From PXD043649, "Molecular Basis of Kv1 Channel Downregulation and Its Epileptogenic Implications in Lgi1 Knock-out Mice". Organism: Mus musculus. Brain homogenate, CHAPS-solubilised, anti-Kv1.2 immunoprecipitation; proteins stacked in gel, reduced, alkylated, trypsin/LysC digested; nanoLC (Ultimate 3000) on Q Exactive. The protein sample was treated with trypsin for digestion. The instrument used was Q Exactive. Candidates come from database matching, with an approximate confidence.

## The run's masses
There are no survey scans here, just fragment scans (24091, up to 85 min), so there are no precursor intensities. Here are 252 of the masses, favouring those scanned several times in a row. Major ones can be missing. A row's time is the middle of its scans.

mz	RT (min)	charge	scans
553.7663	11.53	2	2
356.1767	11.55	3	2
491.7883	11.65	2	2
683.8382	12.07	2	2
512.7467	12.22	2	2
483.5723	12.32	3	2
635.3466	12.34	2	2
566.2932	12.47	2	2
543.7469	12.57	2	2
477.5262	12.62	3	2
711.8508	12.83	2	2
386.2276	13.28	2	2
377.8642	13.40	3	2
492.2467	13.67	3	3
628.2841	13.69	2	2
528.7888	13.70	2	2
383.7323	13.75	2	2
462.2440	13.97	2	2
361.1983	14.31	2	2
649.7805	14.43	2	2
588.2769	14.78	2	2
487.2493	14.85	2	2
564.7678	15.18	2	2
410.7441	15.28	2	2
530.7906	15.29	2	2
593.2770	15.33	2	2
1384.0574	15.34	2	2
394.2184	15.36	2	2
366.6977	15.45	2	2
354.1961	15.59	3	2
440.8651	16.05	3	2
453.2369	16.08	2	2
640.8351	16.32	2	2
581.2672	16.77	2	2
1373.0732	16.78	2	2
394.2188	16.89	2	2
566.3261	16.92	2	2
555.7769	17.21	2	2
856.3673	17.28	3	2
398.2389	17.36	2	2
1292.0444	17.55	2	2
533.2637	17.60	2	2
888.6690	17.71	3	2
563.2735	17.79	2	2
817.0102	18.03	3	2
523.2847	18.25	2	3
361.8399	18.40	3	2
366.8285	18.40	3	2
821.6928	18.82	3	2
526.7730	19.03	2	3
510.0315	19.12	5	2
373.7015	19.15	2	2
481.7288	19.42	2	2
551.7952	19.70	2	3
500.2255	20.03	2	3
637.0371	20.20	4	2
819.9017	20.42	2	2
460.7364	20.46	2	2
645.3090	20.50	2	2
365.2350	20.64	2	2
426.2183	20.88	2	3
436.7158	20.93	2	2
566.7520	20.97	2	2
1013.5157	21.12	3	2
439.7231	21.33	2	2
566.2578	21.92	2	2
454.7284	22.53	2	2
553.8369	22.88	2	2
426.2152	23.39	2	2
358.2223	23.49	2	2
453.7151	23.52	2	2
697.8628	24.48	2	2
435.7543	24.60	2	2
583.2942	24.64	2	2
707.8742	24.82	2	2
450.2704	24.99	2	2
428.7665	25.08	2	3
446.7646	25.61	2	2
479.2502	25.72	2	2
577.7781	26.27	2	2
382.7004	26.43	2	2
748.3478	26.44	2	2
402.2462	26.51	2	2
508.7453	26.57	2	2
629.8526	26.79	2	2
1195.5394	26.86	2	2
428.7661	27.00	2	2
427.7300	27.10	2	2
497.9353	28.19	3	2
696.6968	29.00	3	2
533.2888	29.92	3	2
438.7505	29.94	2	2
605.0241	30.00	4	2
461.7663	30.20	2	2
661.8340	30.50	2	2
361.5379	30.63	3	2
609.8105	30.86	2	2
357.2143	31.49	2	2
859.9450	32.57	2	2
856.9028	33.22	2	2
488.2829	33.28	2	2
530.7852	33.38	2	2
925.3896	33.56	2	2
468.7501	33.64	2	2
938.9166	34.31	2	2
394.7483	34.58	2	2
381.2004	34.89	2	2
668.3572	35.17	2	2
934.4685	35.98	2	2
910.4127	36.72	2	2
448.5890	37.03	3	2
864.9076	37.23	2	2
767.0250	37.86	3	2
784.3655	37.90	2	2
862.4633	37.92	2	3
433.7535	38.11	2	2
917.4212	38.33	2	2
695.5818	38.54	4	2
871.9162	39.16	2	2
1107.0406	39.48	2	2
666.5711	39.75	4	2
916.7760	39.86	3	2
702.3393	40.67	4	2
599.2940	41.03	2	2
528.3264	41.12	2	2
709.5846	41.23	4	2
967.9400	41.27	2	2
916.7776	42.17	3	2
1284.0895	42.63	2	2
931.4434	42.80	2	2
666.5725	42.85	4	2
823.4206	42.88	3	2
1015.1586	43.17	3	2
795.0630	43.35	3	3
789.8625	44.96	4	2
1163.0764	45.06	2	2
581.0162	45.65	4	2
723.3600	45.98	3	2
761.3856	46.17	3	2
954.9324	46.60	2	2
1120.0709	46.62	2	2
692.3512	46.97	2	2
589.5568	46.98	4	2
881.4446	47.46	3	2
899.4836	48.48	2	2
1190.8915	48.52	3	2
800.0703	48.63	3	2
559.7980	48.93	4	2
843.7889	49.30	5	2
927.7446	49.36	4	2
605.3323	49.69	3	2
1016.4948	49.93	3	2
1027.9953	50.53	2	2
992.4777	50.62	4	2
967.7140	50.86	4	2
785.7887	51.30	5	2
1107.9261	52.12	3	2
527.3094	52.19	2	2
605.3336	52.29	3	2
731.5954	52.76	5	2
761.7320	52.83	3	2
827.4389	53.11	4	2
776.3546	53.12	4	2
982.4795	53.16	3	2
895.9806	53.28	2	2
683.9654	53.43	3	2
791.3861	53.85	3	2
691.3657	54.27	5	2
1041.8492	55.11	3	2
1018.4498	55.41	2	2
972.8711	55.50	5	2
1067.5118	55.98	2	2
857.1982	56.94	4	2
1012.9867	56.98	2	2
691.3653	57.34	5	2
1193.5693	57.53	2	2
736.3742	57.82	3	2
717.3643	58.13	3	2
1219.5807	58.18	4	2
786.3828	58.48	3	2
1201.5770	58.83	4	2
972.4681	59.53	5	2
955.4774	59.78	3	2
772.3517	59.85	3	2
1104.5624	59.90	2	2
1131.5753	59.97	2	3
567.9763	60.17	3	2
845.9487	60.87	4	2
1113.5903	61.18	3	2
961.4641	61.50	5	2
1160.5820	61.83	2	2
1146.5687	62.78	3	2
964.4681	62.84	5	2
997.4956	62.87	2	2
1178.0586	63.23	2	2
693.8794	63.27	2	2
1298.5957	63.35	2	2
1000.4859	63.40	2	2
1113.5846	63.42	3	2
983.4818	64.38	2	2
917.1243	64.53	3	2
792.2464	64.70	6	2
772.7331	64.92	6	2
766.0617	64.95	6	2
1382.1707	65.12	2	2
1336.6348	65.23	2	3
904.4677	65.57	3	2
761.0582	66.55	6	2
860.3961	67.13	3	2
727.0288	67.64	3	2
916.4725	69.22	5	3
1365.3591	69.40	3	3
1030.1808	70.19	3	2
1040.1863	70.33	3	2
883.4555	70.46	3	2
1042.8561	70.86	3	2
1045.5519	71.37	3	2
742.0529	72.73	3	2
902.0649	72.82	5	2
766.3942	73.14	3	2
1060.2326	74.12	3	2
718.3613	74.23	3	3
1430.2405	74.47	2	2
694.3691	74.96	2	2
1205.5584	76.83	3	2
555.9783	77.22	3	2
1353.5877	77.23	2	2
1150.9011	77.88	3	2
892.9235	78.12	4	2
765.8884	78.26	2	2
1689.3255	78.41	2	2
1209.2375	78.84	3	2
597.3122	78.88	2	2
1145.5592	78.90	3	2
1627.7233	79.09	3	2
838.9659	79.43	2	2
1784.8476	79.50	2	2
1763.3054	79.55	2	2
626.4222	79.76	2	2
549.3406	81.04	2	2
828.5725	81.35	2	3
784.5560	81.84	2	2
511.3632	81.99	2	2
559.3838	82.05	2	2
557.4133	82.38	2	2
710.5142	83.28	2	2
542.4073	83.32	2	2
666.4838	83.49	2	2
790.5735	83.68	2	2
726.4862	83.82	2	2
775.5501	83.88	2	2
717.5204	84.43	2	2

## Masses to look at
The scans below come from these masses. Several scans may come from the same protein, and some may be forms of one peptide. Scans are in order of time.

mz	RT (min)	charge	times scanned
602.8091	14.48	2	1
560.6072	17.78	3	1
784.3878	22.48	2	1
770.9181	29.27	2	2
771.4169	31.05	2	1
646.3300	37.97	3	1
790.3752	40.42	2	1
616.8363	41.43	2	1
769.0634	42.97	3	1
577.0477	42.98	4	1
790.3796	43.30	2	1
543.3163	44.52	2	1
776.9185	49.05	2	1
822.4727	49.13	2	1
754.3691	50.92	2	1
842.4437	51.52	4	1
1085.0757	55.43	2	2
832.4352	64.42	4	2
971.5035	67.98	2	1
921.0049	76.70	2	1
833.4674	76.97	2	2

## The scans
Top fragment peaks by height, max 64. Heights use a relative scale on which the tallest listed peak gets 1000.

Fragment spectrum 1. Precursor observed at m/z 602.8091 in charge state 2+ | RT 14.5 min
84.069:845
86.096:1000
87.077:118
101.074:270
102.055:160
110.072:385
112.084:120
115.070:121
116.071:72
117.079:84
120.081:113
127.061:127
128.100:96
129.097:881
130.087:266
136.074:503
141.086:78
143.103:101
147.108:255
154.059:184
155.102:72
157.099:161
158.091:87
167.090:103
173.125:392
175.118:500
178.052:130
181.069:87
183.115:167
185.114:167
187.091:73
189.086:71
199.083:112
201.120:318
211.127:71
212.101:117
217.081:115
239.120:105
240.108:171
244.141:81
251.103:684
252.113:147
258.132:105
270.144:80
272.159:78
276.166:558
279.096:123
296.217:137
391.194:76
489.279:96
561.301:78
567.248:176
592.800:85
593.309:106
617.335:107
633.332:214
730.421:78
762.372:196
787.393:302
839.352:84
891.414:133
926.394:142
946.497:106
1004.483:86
Candidates, best first:
  LSLEEGGKDTR [0.99]
Fragment matches: 86.10 imm L/I, 102.06 imm E, 158.09 y1-NH3+, 173.13 a2+, 175.12 y1+, 183.12 b2-H2O+, 201.12 b2+, 276.17 y2+, 391.19 y3+, 633.33 y6+, 762.37 y7+, 891.41 y8+, 1004.48 y9+

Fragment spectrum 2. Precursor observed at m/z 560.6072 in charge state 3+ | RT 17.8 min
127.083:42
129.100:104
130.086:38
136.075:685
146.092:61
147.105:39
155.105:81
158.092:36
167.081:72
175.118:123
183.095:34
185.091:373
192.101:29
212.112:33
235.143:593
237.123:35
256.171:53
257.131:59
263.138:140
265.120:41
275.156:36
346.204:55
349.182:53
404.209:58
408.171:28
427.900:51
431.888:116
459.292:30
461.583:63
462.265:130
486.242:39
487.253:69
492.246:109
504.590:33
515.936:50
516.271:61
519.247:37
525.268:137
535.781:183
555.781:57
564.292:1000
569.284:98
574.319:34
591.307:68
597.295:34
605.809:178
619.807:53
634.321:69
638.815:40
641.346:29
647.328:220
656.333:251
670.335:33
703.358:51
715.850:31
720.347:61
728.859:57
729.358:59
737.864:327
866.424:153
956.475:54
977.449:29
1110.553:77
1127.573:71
Candidates, best first:
  LDYHISVQNM[Oxidation]MRR via the M+1 peak [0.20]
  LDYHISVQNMM[Oxidation]RR via the M+1 peak [0.05]
Too few site-determining ions to place the modification firmly.
Fragment matches (top candidate): 136.08 imm Y, 158.09 y1-NH3+, 175.12 y1+, 265.12 b4++, 462.27 y3+, 487.25 y8-CH4SO++, 519.25 y8++, 729.36 b6+, 956.48 b8+

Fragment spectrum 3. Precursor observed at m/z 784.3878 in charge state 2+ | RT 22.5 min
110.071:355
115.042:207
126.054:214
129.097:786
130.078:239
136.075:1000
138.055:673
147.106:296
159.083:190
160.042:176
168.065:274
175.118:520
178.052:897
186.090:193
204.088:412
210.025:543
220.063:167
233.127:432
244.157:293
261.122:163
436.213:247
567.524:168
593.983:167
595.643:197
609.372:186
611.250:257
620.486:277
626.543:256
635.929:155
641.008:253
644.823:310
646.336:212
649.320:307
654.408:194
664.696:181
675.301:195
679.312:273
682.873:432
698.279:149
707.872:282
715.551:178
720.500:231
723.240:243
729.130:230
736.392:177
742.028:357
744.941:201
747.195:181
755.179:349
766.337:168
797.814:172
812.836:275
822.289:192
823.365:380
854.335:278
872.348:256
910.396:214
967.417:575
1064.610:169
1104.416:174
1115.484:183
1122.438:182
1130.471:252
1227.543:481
Candidates, best first: not identified
Some peaks fit a peptide that may have been co-isolated: HGSGSGQSSSYSPYGSGSGWSSSR, charge 3, m/z 783.66; its peaks: 175.12 y1+, 436.21 y4+, 611.25 b7+, 679.31 y6+, 823.37 y8+, 872.35 b10+, 910.40 y9+, 967.42 y10+, 1122.44 b12+, 1227.54 y12+

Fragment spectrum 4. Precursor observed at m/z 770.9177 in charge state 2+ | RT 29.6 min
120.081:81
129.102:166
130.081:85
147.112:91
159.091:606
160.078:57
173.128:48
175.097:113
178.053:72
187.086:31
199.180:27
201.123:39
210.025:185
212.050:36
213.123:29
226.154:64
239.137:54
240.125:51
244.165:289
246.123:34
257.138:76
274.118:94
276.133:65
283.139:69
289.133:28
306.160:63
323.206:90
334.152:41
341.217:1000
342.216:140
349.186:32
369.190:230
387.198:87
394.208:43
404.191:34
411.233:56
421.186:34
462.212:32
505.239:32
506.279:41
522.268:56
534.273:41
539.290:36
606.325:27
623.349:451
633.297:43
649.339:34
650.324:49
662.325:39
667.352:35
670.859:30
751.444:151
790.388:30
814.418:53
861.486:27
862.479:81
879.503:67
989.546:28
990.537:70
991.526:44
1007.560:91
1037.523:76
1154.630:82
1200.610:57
Candidates, best first:
  LSWFQQKPGQPPK [0.99]
Fragment matches: 120.08 imm F, 129.10 y1-H2O+, 147.11 y1+, 159.09 imm W, 173.13 a2+, 201.12 b2+, 226.15 y2-H2O+, 244.17 y2+, 246.12 internal SW-CO, 274.12 internal SW, 276.13 internal FQ, 283.14 internal PGQ, 306.16 internal WF-CO, 323.21 y3-H2O+, 334.15 internal WF, 341.22 y3+, 369.19 b3-H2O+, 387.20 b3+, 404.19 internal FQQ, 411.23 internal QKPG, 421.19 internal SWF, 462.21 internal WFQ, 534.27 b4+, 606.33 y6-NH3+, 623.35 y6+, 649.34 b11++, 662.33 b5+, 670.86 y11++, 751.44 y7+, 790.39 b6+, 862.48 y8-NH3+, 879.50 y8+, 990.54 y9-NH3+, 1007.56 y9+, 1154.63 y10+, 1200.61 b10+

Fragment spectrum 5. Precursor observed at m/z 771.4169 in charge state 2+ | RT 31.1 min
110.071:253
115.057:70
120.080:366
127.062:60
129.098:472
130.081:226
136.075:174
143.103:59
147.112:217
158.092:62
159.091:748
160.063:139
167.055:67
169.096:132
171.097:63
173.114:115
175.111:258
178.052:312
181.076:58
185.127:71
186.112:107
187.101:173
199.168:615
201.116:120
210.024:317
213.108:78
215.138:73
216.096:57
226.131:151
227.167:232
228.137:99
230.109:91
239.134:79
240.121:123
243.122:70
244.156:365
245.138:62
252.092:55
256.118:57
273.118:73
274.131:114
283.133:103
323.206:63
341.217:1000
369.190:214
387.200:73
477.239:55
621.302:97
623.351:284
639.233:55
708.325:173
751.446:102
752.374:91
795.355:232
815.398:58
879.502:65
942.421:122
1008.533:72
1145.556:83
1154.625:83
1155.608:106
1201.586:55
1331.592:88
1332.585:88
Against scan 4, this peptide measures about 1.00 Da heavier. The peaks in common include that scan's b3+, y1+, y3+, y6+, y7+ and y8+. Moved by the same mass: that scan's b10+ to 1201.59, y10+ to 1155.61.
Candidates, best first:
  LSWFQ[Deamidated]QKPGQPPK [0.85]
  LSWFQQKPGQPPK via the M+1 peak [0.10]
Deamidation and a 13C precursor both add about 1 Da.
Fragment matches (top candidate): 120.08 imm F, 147.11 y1+, 159.09 imm W, 323.21 y3-H2O+, 341.22 y3+, 369.19 b3-H2O+, 387.20 b3+, 623.35 y6+, 751.45 y7+, 879.50 y8+, 1008.53 y9+, 1155.61 y10+, 1201.59 b10+

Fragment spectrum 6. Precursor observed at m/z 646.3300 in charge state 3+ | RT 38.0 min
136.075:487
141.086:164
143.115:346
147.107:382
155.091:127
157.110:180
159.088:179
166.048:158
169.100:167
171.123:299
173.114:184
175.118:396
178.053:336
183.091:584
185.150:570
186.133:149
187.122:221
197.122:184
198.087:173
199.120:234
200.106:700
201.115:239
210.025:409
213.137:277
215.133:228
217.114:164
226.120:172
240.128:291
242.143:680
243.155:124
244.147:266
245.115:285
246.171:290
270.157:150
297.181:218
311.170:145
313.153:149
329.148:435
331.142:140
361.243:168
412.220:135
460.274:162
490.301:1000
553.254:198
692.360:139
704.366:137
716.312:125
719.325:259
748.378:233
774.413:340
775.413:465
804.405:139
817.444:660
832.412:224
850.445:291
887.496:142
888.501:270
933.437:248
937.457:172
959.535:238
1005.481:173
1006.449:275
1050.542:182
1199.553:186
Candidates, best first:
  AQELPAKDFSGTSDPFVK [0.90]
Fragment matches: 200.11 b2+, 329.15 b3+, 412.22 internal PAKD, 490.30 y4+, 692.36 y6+, 748.38 y14++, 775.41 y7-H2O+, 832.41 y8-H2O+, 850.45 y8+, 937.46 y9+, 1199.55 y11+

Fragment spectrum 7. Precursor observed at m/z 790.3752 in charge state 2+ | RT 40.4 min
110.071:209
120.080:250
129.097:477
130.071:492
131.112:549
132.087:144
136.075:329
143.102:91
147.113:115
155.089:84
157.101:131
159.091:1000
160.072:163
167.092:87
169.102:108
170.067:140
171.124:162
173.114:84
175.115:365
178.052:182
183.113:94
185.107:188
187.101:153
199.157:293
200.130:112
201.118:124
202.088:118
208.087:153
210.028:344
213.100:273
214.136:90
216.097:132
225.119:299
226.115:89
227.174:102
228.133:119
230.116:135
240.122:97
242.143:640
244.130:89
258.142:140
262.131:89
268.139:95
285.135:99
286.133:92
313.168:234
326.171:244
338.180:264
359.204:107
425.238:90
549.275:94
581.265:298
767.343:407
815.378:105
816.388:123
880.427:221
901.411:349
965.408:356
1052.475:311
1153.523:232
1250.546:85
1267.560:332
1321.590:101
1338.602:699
Candidates, best first:
  LQANTD[Carbamidomethyl]LWNEYR [0.90]
Fragment matches: 136.08 imm Y, 159.09 imm W, 225.12 b2-NH3+, 338.18 y2+, 581.27 y4+, 767.34 y5+, 880.43 y6+, 1052.48 y7+, 1153.52 y8+, 1250.55 y9-NH3+, 1267.56 y9+, 1338.60 y10+

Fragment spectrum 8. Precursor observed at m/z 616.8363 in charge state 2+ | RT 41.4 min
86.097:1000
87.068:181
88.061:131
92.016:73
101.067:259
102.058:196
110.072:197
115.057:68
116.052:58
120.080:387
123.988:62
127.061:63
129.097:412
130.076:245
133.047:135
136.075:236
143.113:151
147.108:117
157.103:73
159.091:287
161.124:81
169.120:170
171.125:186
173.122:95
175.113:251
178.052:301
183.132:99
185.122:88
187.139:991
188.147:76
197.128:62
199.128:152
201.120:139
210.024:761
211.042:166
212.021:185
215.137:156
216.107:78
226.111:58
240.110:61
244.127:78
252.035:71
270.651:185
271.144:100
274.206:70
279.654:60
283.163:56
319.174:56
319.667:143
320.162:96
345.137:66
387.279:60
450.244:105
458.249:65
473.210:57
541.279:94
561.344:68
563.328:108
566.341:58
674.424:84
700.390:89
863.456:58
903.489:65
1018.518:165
Candidates, best first:
  TLDNDIM[Carbamidomethyl]LIK [0.40]
Fragment matches: 86.10 imm L/I, 197.13 b2-H2O+, 215.14 b2+, 561.34 y4+, 674.42 y5+, 903.49 y7+, 1018.52 y8+

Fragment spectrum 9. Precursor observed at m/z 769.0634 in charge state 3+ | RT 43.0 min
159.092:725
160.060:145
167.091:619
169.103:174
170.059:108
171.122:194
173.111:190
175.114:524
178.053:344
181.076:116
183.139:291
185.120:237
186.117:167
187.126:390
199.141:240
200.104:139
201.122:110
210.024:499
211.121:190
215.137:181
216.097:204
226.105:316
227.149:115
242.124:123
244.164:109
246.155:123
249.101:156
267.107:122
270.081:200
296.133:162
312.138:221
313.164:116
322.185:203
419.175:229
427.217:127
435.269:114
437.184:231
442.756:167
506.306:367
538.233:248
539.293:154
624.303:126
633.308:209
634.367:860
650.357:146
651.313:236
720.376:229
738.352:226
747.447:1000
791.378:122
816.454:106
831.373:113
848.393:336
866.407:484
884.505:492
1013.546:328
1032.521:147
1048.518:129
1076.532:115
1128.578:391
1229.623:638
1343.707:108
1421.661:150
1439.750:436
Candidates, best first:
  [Carbamidomethyl]-NQHTLSQPLTDEHLQALFR [0.45]
  NQH[Carbamidomethyl]TLSQPLTDEHLQALFR [0.30]
Too few site-determining ions to place the modification firmly.
Fragment matches (top candidate): 201.12 internal LS, 215.14 internal TL, 216.10 internal SQ, 267.11 internal EH, 322.19 y2+, 419.18 b3-H2O+, 427.22 internal PLTD, 435.27 y3+, 437.18 b3+, 442.76 y7++, 506.31 y4+, 538.23 b4+, 633.31 b5-H2O+, 634.37 y5+, 651.31 b5+, 720.38 y12++, 738.35 b6+, 747.45 y6+, 848.39 b7-H2O+, 866.41 b7+, 884.51 y7+, 1013.55 y8+, 1076.53 b9+, 1128.58 y9+, 1229.62 y10+, 1421.66 b12+, 1439.75 y12+

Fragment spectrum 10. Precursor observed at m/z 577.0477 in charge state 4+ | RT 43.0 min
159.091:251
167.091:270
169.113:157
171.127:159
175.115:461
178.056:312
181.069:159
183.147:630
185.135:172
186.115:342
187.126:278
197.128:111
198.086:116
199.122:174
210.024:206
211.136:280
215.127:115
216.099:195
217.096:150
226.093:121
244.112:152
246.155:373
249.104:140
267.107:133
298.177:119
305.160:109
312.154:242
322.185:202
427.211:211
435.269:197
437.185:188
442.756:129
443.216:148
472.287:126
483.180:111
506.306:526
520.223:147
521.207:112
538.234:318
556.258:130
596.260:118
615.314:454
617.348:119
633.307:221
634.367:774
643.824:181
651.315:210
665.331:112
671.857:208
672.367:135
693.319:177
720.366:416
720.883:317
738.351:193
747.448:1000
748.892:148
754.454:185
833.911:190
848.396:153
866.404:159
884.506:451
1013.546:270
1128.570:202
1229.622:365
Candidates, best first:
  [Carbamidomethyl]-NQHTLSQPLTDEHLQALFR [0.55]
  NQH[Carbamidomethyl]TLSQPLTDEHLQALFR [0.15]
Too few site-determining ions to place the modification firmly.
Fragment matches (top candidate): 267.11 internal EH, 305.16 y2-NH3+, 322.19 y2+, 435.27 y3+, 437.19 b3+, 442.76 y7++, 483.18 internal TDEH, 506.31 y4+, 520.22 b4-H2O+, 521.21 b4-NH3+, 538.23 b4+, 556.26 internal PLTDE, 615.31 y10++, 633.31 b5-H2O+, 634.37 y5+, 651.32 b5+, 671.86 y11++, 693.32 internal PLTDEH, 738.35 b6+, 747.45 y6+, 848.40 b7-H2O+, 866.40 b7+, 884.51 y7+, 1013.55 y8+, 1128.57 y9+, 1229.62 y10+

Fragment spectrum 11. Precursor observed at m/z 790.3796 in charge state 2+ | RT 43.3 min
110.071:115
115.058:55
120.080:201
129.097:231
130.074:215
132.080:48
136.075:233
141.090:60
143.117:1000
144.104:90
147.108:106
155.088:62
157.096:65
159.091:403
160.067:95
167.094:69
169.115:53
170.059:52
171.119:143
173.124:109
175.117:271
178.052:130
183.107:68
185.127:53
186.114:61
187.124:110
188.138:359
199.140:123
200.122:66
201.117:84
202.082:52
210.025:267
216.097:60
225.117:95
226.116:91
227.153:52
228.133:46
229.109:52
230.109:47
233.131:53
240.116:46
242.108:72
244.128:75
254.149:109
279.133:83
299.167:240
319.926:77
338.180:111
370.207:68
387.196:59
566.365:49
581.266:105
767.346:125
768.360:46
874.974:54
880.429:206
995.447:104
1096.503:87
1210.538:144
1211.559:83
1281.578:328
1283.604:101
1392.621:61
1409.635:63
The same precursor as scan 7, but 3 min later. A modification may sit on another residue here, which would move the fragments between the two sites. Recurring here: scan 7's y2+, y4+, y5+ and y6+.
Candidates, best first:
  [Carbamidomethyl]-LQANTDLWNEYR [0.90]
Fragment matches: 136.08 imm Y, 143.12 a1+, 159.09 imm W, 175.12 y1+, 216.10 internal NT, 299.17 b2+, 338.18 y2+, 370.21 b3+, 581.27 y4+, 767.35 y5+, 880.43 y6+, 995.45 y7+, 1096.50 y8+, 1210.54 y9+, 1281.58 y10+, 1392.62 y11-NH3+, 1409.64 y11+

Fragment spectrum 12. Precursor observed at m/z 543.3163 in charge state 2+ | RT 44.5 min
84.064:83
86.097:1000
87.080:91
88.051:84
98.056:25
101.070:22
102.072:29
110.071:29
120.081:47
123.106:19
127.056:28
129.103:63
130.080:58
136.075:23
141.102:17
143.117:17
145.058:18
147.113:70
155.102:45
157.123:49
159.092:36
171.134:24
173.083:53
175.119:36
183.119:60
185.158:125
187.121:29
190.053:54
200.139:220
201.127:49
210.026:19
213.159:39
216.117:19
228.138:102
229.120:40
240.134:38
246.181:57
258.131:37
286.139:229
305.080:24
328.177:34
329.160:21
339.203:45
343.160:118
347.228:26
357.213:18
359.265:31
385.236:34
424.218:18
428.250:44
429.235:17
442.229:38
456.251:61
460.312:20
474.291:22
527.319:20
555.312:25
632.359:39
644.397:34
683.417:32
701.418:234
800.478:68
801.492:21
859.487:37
Candidates, best first:
  GDLVGGLDIVK [0.99]
Fragment matches: 86.10 imm L/I, 129.10 y1-H2O+, 145.06 a2+, 147.11 y1+, 213.16 internal LV, 229.12 internal DL, 246.18 y2+, 286.14 b3+, 343.16 internal GGLD, 359.27 y3+, 424.22 b5-H2O+, 442.23 b5+, 474.29 y4+, 644.40 y6+, 701.42 y7+

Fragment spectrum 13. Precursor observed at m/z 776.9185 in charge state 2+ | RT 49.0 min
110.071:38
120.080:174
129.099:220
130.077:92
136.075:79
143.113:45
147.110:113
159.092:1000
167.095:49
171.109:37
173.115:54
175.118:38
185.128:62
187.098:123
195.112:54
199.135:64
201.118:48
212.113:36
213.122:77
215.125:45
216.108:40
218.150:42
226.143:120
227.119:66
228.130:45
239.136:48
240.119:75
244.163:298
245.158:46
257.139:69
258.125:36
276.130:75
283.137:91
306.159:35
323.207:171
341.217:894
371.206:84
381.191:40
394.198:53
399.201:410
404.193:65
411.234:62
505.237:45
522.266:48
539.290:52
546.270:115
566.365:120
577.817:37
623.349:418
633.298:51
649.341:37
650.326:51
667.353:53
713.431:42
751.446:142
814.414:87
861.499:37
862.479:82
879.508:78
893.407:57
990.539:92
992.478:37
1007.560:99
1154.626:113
Candidates, best first:
  [Formyl]-LAWFQQKPGQPPK [0.85]
Fragment matches: 120.08 imm F, 147.11 y1+, 159.09 imm W, 185.13 a2+, 195.11 b2-H2O+, 213.12 b2+, 244.16 y2+, 258.13 internal AW, 276.13 internal FQ, 283.14 internal PGQ, 323.21 y3-H2O+, 341.22 y3+, 371.21 a3+, 381.19 b3-H2O+, 399.20 b3+, 404.19 internal FQQ, 411.23 internal QKPG, 546.27 b4+, 577.82 y10++, 623.35 y6+, 751.45 y7+, 862.48 y8-NH3+, 879.51 y8+, 990.54 y9-NH3+, 1007.56 y9+, 1154.63 y10+

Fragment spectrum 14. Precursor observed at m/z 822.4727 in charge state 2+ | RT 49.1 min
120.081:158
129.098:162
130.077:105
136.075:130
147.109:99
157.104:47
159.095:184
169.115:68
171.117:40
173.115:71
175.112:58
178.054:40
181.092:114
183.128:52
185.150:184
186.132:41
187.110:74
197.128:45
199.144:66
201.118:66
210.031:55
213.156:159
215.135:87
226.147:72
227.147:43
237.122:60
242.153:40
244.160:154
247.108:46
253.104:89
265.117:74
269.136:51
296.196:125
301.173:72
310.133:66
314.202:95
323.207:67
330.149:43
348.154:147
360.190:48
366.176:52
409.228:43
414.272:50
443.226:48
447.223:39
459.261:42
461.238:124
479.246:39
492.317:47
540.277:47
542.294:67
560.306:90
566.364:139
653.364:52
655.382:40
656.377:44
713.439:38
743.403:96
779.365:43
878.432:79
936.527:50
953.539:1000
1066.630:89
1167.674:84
Candidates, best first:
  VLTYTIPISNQLGPK [0.99]
Fragment matches: 136.08 imm Y, 213.16 b2+, 296.20 b3-H2O+, 314.20 b3+, 414.27 y4+, 443.23 internal ISNQ, 459.26 b4-H2O+, 479.25 internal LTYT, 540.28 internal PISNQ, 560.31 b5-H2O+, 653.36 internal PISNQL, 656.38 y6+, 743.40 y7+, 936.53 y9-NH3+, 953.54 y9+, 1066.63 y10+, 1167.67 y11+

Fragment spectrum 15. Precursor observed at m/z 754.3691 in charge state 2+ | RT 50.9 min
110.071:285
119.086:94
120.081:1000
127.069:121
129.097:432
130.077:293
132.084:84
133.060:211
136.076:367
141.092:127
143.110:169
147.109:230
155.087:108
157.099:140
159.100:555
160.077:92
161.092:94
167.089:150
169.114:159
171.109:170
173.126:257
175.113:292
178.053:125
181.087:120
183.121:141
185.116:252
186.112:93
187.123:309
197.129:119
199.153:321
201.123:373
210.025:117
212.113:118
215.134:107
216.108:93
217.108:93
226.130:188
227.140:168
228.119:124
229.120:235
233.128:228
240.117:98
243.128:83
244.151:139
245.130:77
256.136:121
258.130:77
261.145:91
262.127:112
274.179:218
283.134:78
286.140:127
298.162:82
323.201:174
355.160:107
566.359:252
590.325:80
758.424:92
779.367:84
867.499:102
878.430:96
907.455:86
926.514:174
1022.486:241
Candidates, best first:
  DLGSLN[Deamidated]GTFVNDVR [0.45]
Fragment matches: 120.08 imm F, 201.12 a2+, 229.12 b2+, 286.14 b3+, 355.16 b4-H2O+, 907.46 y8+, 1022.49 y9+

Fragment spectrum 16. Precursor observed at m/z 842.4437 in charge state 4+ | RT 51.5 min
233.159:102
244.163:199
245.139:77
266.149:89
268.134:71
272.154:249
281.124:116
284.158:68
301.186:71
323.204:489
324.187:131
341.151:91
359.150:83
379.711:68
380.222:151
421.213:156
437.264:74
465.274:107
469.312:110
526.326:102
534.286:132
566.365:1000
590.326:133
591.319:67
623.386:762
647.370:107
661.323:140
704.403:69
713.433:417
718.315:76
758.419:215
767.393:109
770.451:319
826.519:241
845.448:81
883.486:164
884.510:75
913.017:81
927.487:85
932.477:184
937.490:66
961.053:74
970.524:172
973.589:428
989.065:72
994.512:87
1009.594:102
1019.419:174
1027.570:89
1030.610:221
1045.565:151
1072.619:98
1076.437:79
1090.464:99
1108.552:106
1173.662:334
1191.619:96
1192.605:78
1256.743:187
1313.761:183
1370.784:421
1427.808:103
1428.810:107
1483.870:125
Candidates, best first: not identified

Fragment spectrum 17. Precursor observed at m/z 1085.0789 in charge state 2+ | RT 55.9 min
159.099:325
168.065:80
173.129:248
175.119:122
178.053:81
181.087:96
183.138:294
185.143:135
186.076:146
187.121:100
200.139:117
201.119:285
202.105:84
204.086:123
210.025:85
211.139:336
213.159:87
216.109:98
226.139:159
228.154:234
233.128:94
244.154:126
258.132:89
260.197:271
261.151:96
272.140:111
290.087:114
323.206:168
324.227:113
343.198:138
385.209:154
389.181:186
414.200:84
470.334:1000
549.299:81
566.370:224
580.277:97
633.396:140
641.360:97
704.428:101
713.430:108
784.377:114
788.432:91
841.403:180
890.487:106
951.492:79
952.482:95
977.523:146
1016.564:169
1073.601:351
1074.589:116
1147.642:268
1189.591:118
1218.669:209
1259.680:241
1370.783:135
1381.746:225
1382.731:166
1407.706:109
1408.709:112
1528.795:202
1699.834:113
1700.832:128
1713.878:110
Candidates, best first:
  VKDLGQFYAGLSGEAYPIIK [0.99]
Fragment matches: 260.20 y2+, 324.23 internal PII, 343.20 b3+, 414.20 internal DLGQ, 470.33 y4+, 633.40 y5+, 641.36 b6+, 704.43 y6+, 788.43 b7+, 841.40 b16-H2O++, 890.49 y8+, 951.49 b8+, 977.52 y9+, 1073.60 y10-NH3+, 1147.64 y11+, 1218.67 y12+, 1381.75 y13+, 1528.80 y14+, 1699.83 b16+, 1700.83 b16+ isotope, 1713.88 y16+

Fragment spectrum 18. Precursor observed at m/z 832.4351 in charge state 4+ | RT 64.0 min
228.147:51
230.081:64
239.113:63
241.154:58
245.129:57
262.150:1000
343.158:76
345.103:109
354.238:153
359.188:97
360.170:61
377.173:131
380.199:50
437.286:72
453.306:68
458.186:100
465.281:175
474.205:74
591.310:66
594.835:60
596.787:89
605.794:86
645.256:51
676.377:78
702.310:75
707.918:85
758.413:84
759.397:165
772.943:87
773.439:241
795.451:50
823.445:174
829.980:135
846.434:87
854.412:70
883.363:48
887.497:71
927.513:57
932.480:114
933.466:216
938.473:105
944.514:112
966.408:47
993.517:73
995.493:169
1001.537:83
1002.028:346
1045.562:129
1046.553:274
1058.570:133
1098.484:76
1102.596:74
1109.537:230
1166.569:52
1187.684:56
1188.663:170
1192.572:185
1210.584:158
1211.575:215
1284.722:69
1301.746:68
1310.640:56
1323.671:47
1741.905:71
Candidates, best first:
  IITHPNFN[Deamidated]GNTLDNDIM[Oxidation]LIKLSSPATLNSR [0.85]
Fragment matches: 262.15 y2+, 343.16 internal LDN, 345.10 internal DND, 437.29 a4+, 458.19 internal LDND, 465.28 b4+, 596.79 b11-H2O++, 605.79 b11++, 676.38 b6+, 758.41 y7+, 795.45 a7+, 823.45 b7+, 932.48 y9+, 938.47 b8+, 993.52 y18-H2O++, 995.49 b9+, 1045.56 y10+, 1109.54 b10+, 1192.57 b11-H2O+, 1210.58 b11+, 1323.67 b12+

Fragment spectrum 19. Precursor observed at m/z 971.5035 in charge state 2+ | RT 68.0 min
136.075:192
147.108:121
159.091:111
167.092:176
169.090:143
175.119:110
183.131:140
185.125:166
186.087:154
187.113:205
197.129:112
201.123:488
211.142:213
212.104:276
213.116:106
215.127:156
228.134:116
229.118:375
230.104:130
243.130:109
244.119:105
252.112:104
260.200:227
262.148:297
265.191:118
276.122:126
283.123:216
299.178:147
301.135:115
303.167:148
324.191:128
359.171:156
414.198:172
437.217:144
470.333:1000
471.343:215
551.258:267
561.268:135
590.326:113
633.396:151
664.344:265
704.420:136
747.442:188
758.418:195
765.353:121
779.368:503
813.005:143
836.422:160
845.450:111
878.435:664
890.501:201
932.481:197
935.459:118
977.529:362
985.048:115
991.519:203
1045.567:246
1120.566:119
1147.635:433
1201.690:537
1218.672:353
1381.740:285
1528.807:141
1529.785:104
Compared with scan 17, the neutral mass is about 227.15 Da lighter. Shared peaks include that scan's y4+, y5+, y8+, y9+, y11+, y12+, y13+ and y14+. Shifted by that mass: that scan's b6+ to 414.20 (b4+ here), b7+ to 561.27 (b5+ here).
Candidates, best first:
  DLGQFYAGLSGEAYPIIK [0.99]
Fragment matches: 136.08 imm Y, 201.12 a2+, 229.12 b2+, 260.20 y2+, 414.20 b4+, 470.33 y4+, 561.27 b5+, 633.40 y5+, 890.50 y8+, 977.53 y9+, 1147.64 y11+, 1218.67 y12+, 1381.74 y13+, 1528.81 y14+

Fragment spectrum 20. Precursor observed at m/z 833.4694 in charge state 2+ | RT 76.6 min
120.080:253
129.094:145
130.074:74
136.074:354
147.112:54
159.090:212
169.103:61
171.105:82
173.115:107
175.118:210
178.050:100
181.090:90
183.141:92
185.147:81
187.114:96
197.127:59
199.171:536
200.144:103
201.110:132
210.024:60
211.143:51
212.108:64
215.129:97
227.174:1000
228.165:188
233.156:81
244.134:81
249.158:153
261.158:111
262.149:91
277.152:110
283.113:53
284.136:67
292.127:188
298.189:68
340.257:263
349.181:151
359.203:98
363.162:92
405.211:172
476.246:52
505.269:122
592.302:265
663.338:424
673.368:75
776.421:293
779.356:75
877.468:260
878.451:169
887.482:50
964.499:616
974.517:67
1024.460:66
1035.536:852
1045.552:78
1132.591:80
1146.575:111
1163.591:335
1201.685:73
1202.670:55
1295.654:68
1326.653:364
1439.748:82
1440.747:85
Candidates, best first:
  LLIYKASTLASGVSSR [0.90]
Fragment matches: 136.07 imm Y, 175.12 y1+, 227.17 b2+, 249.16 internal IY-CO, 262.15 y2+, 277.15 internal IY, 340.26 b3+, 349.18 y3+, 505.27 y5+, 592.30 y6+, 663.34 y7+, 776.42 y8+, 877.47 y9+, 964.50 y10+, 1035.54 y11+, 1201.69 b12-NH3+

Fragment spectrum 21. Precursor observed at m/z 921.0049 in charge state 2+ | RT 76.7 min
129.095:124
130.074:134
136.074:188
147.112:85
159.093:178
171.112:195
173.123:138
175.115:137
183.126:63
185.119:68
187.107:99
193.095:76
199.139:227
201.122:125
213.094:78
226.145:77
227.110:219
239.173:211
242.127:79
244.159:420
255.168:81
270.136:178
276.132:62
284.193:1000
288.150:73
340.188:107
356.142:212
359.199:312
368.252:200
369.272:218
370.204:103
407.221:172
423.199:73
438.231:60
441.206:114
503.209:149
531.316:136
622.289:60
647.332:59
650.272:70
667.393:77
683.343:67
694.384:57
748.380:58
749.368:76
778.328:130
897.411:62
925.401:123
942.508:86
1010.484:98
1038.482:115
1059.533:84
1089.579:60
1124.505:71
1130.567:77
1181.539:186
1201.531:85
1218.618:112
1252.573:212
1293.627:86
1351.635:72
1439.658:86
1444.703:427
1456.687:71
Candidates, best first:
  LGLIPEEFFQFLYPK [0.99]
Fragment matches: 136.07 imm Y, 147.11 y1+, 171.11 b2+, 284.19 b3+, 340.19 internal IPE, 356.14 internal PEE, 407.22 y3+, 423.20 internal FFQ, 503.21 internal PEEF, 667.39 y5+, 942.51 y7+, 1089.58 y8+, 1218.62 y9+, 1444.70 y11+
Looks chimeric with: SISISVAGGGGGFGAAGGFGGR, charge 2, m/z 919.97; its peaks: 201.12 b2+, 749.37 y9+, 1010.48 y12+, 1181.54 y15+, 1252.57 y16+

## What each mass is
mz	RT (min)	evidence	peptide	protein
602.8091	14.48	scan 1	LSLEEGGKDTR	Gramd1a
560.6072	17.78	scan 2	LDYHISVQNM[Oxidation]MRR via the M+1 peak (only a guess)	Atp5pb, if the peptide is right
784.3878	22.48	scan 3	not assigned	-
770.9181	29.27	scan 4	LSWFQQKPGQPPK	-
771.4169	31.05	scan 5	LSWFQ[Deamidated]QKPGQPPK	-
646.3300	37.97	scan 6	AQELPAKDFSGTSDPFVK	Syt7 (or a close relative)
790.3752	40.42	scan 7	LQANTD[Carbamidomethyl]LWNEYR	Epm2aip1
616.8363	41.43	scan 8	TLDNDIM[Carbamidomethyl]LIK (only a guess)	Trypsin (P00761) of Sus scrofa, a contaminant, if the peptide is right
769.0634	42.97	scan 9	[Carbamidomethyl]-NQHTLSQPLTDEHLQALFR (only a guess)	Epm2aip1, if the peptide is right
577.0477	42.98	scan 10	[Carbamidomethyl]-NQHTLSQPLTDEHLQALFR (uncertain)	Epm2aip1, if the peptide is right
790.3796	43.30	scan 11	[Carbamidomethyl]-LQANTDLWNEYR	Epm2aip1
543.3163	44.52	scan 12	GDLVGGLDIVK	Glrx3
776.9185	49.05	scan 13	[Formyl]-LAWFQQKPGQPPK	-
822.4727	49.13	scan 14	VLTYTIPISNQLGPK	Gramd1a
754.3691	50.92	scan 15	DLGSLN[Deamidated]GTFVNDVR (only a guess)	Cep170 (or a close relative), if the peptide is right
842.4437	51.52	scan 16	not assigned	-
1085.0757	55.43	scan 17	VKDLGQFYAGLSGEAYPIIK	Epm2aip1
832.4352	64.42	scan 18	IITHPNFN[Deamidated]GNTLDNDIM[Oxidation]LIKLSSPATLNSR	Trypsin (P00761) of Sus scrofa, a contaminant
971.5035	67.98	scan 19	DLGQFYAGLSGEAYPIIK	Epm2aip1
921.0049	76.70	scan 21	LGLIPEEFFQFLYPK	Atp5pb
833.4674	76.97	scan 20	LLIYKASTLASGVSSR	-

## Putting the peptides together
- Scans 1 and 14: 2 peptides of Protein Aster-A (Gramd1a, Q8VEF1). These scans cover residues 424-438 and 538-548 of its 722 residues.
- Scans 7, 11, 17 and 19: 3 peptides of EPM2A-interacting protein 1 (Epm2aip1, Q8VEH5). These scans cover residues 511-542 of its 606 residues. Scans 9 and 10 may belong here too.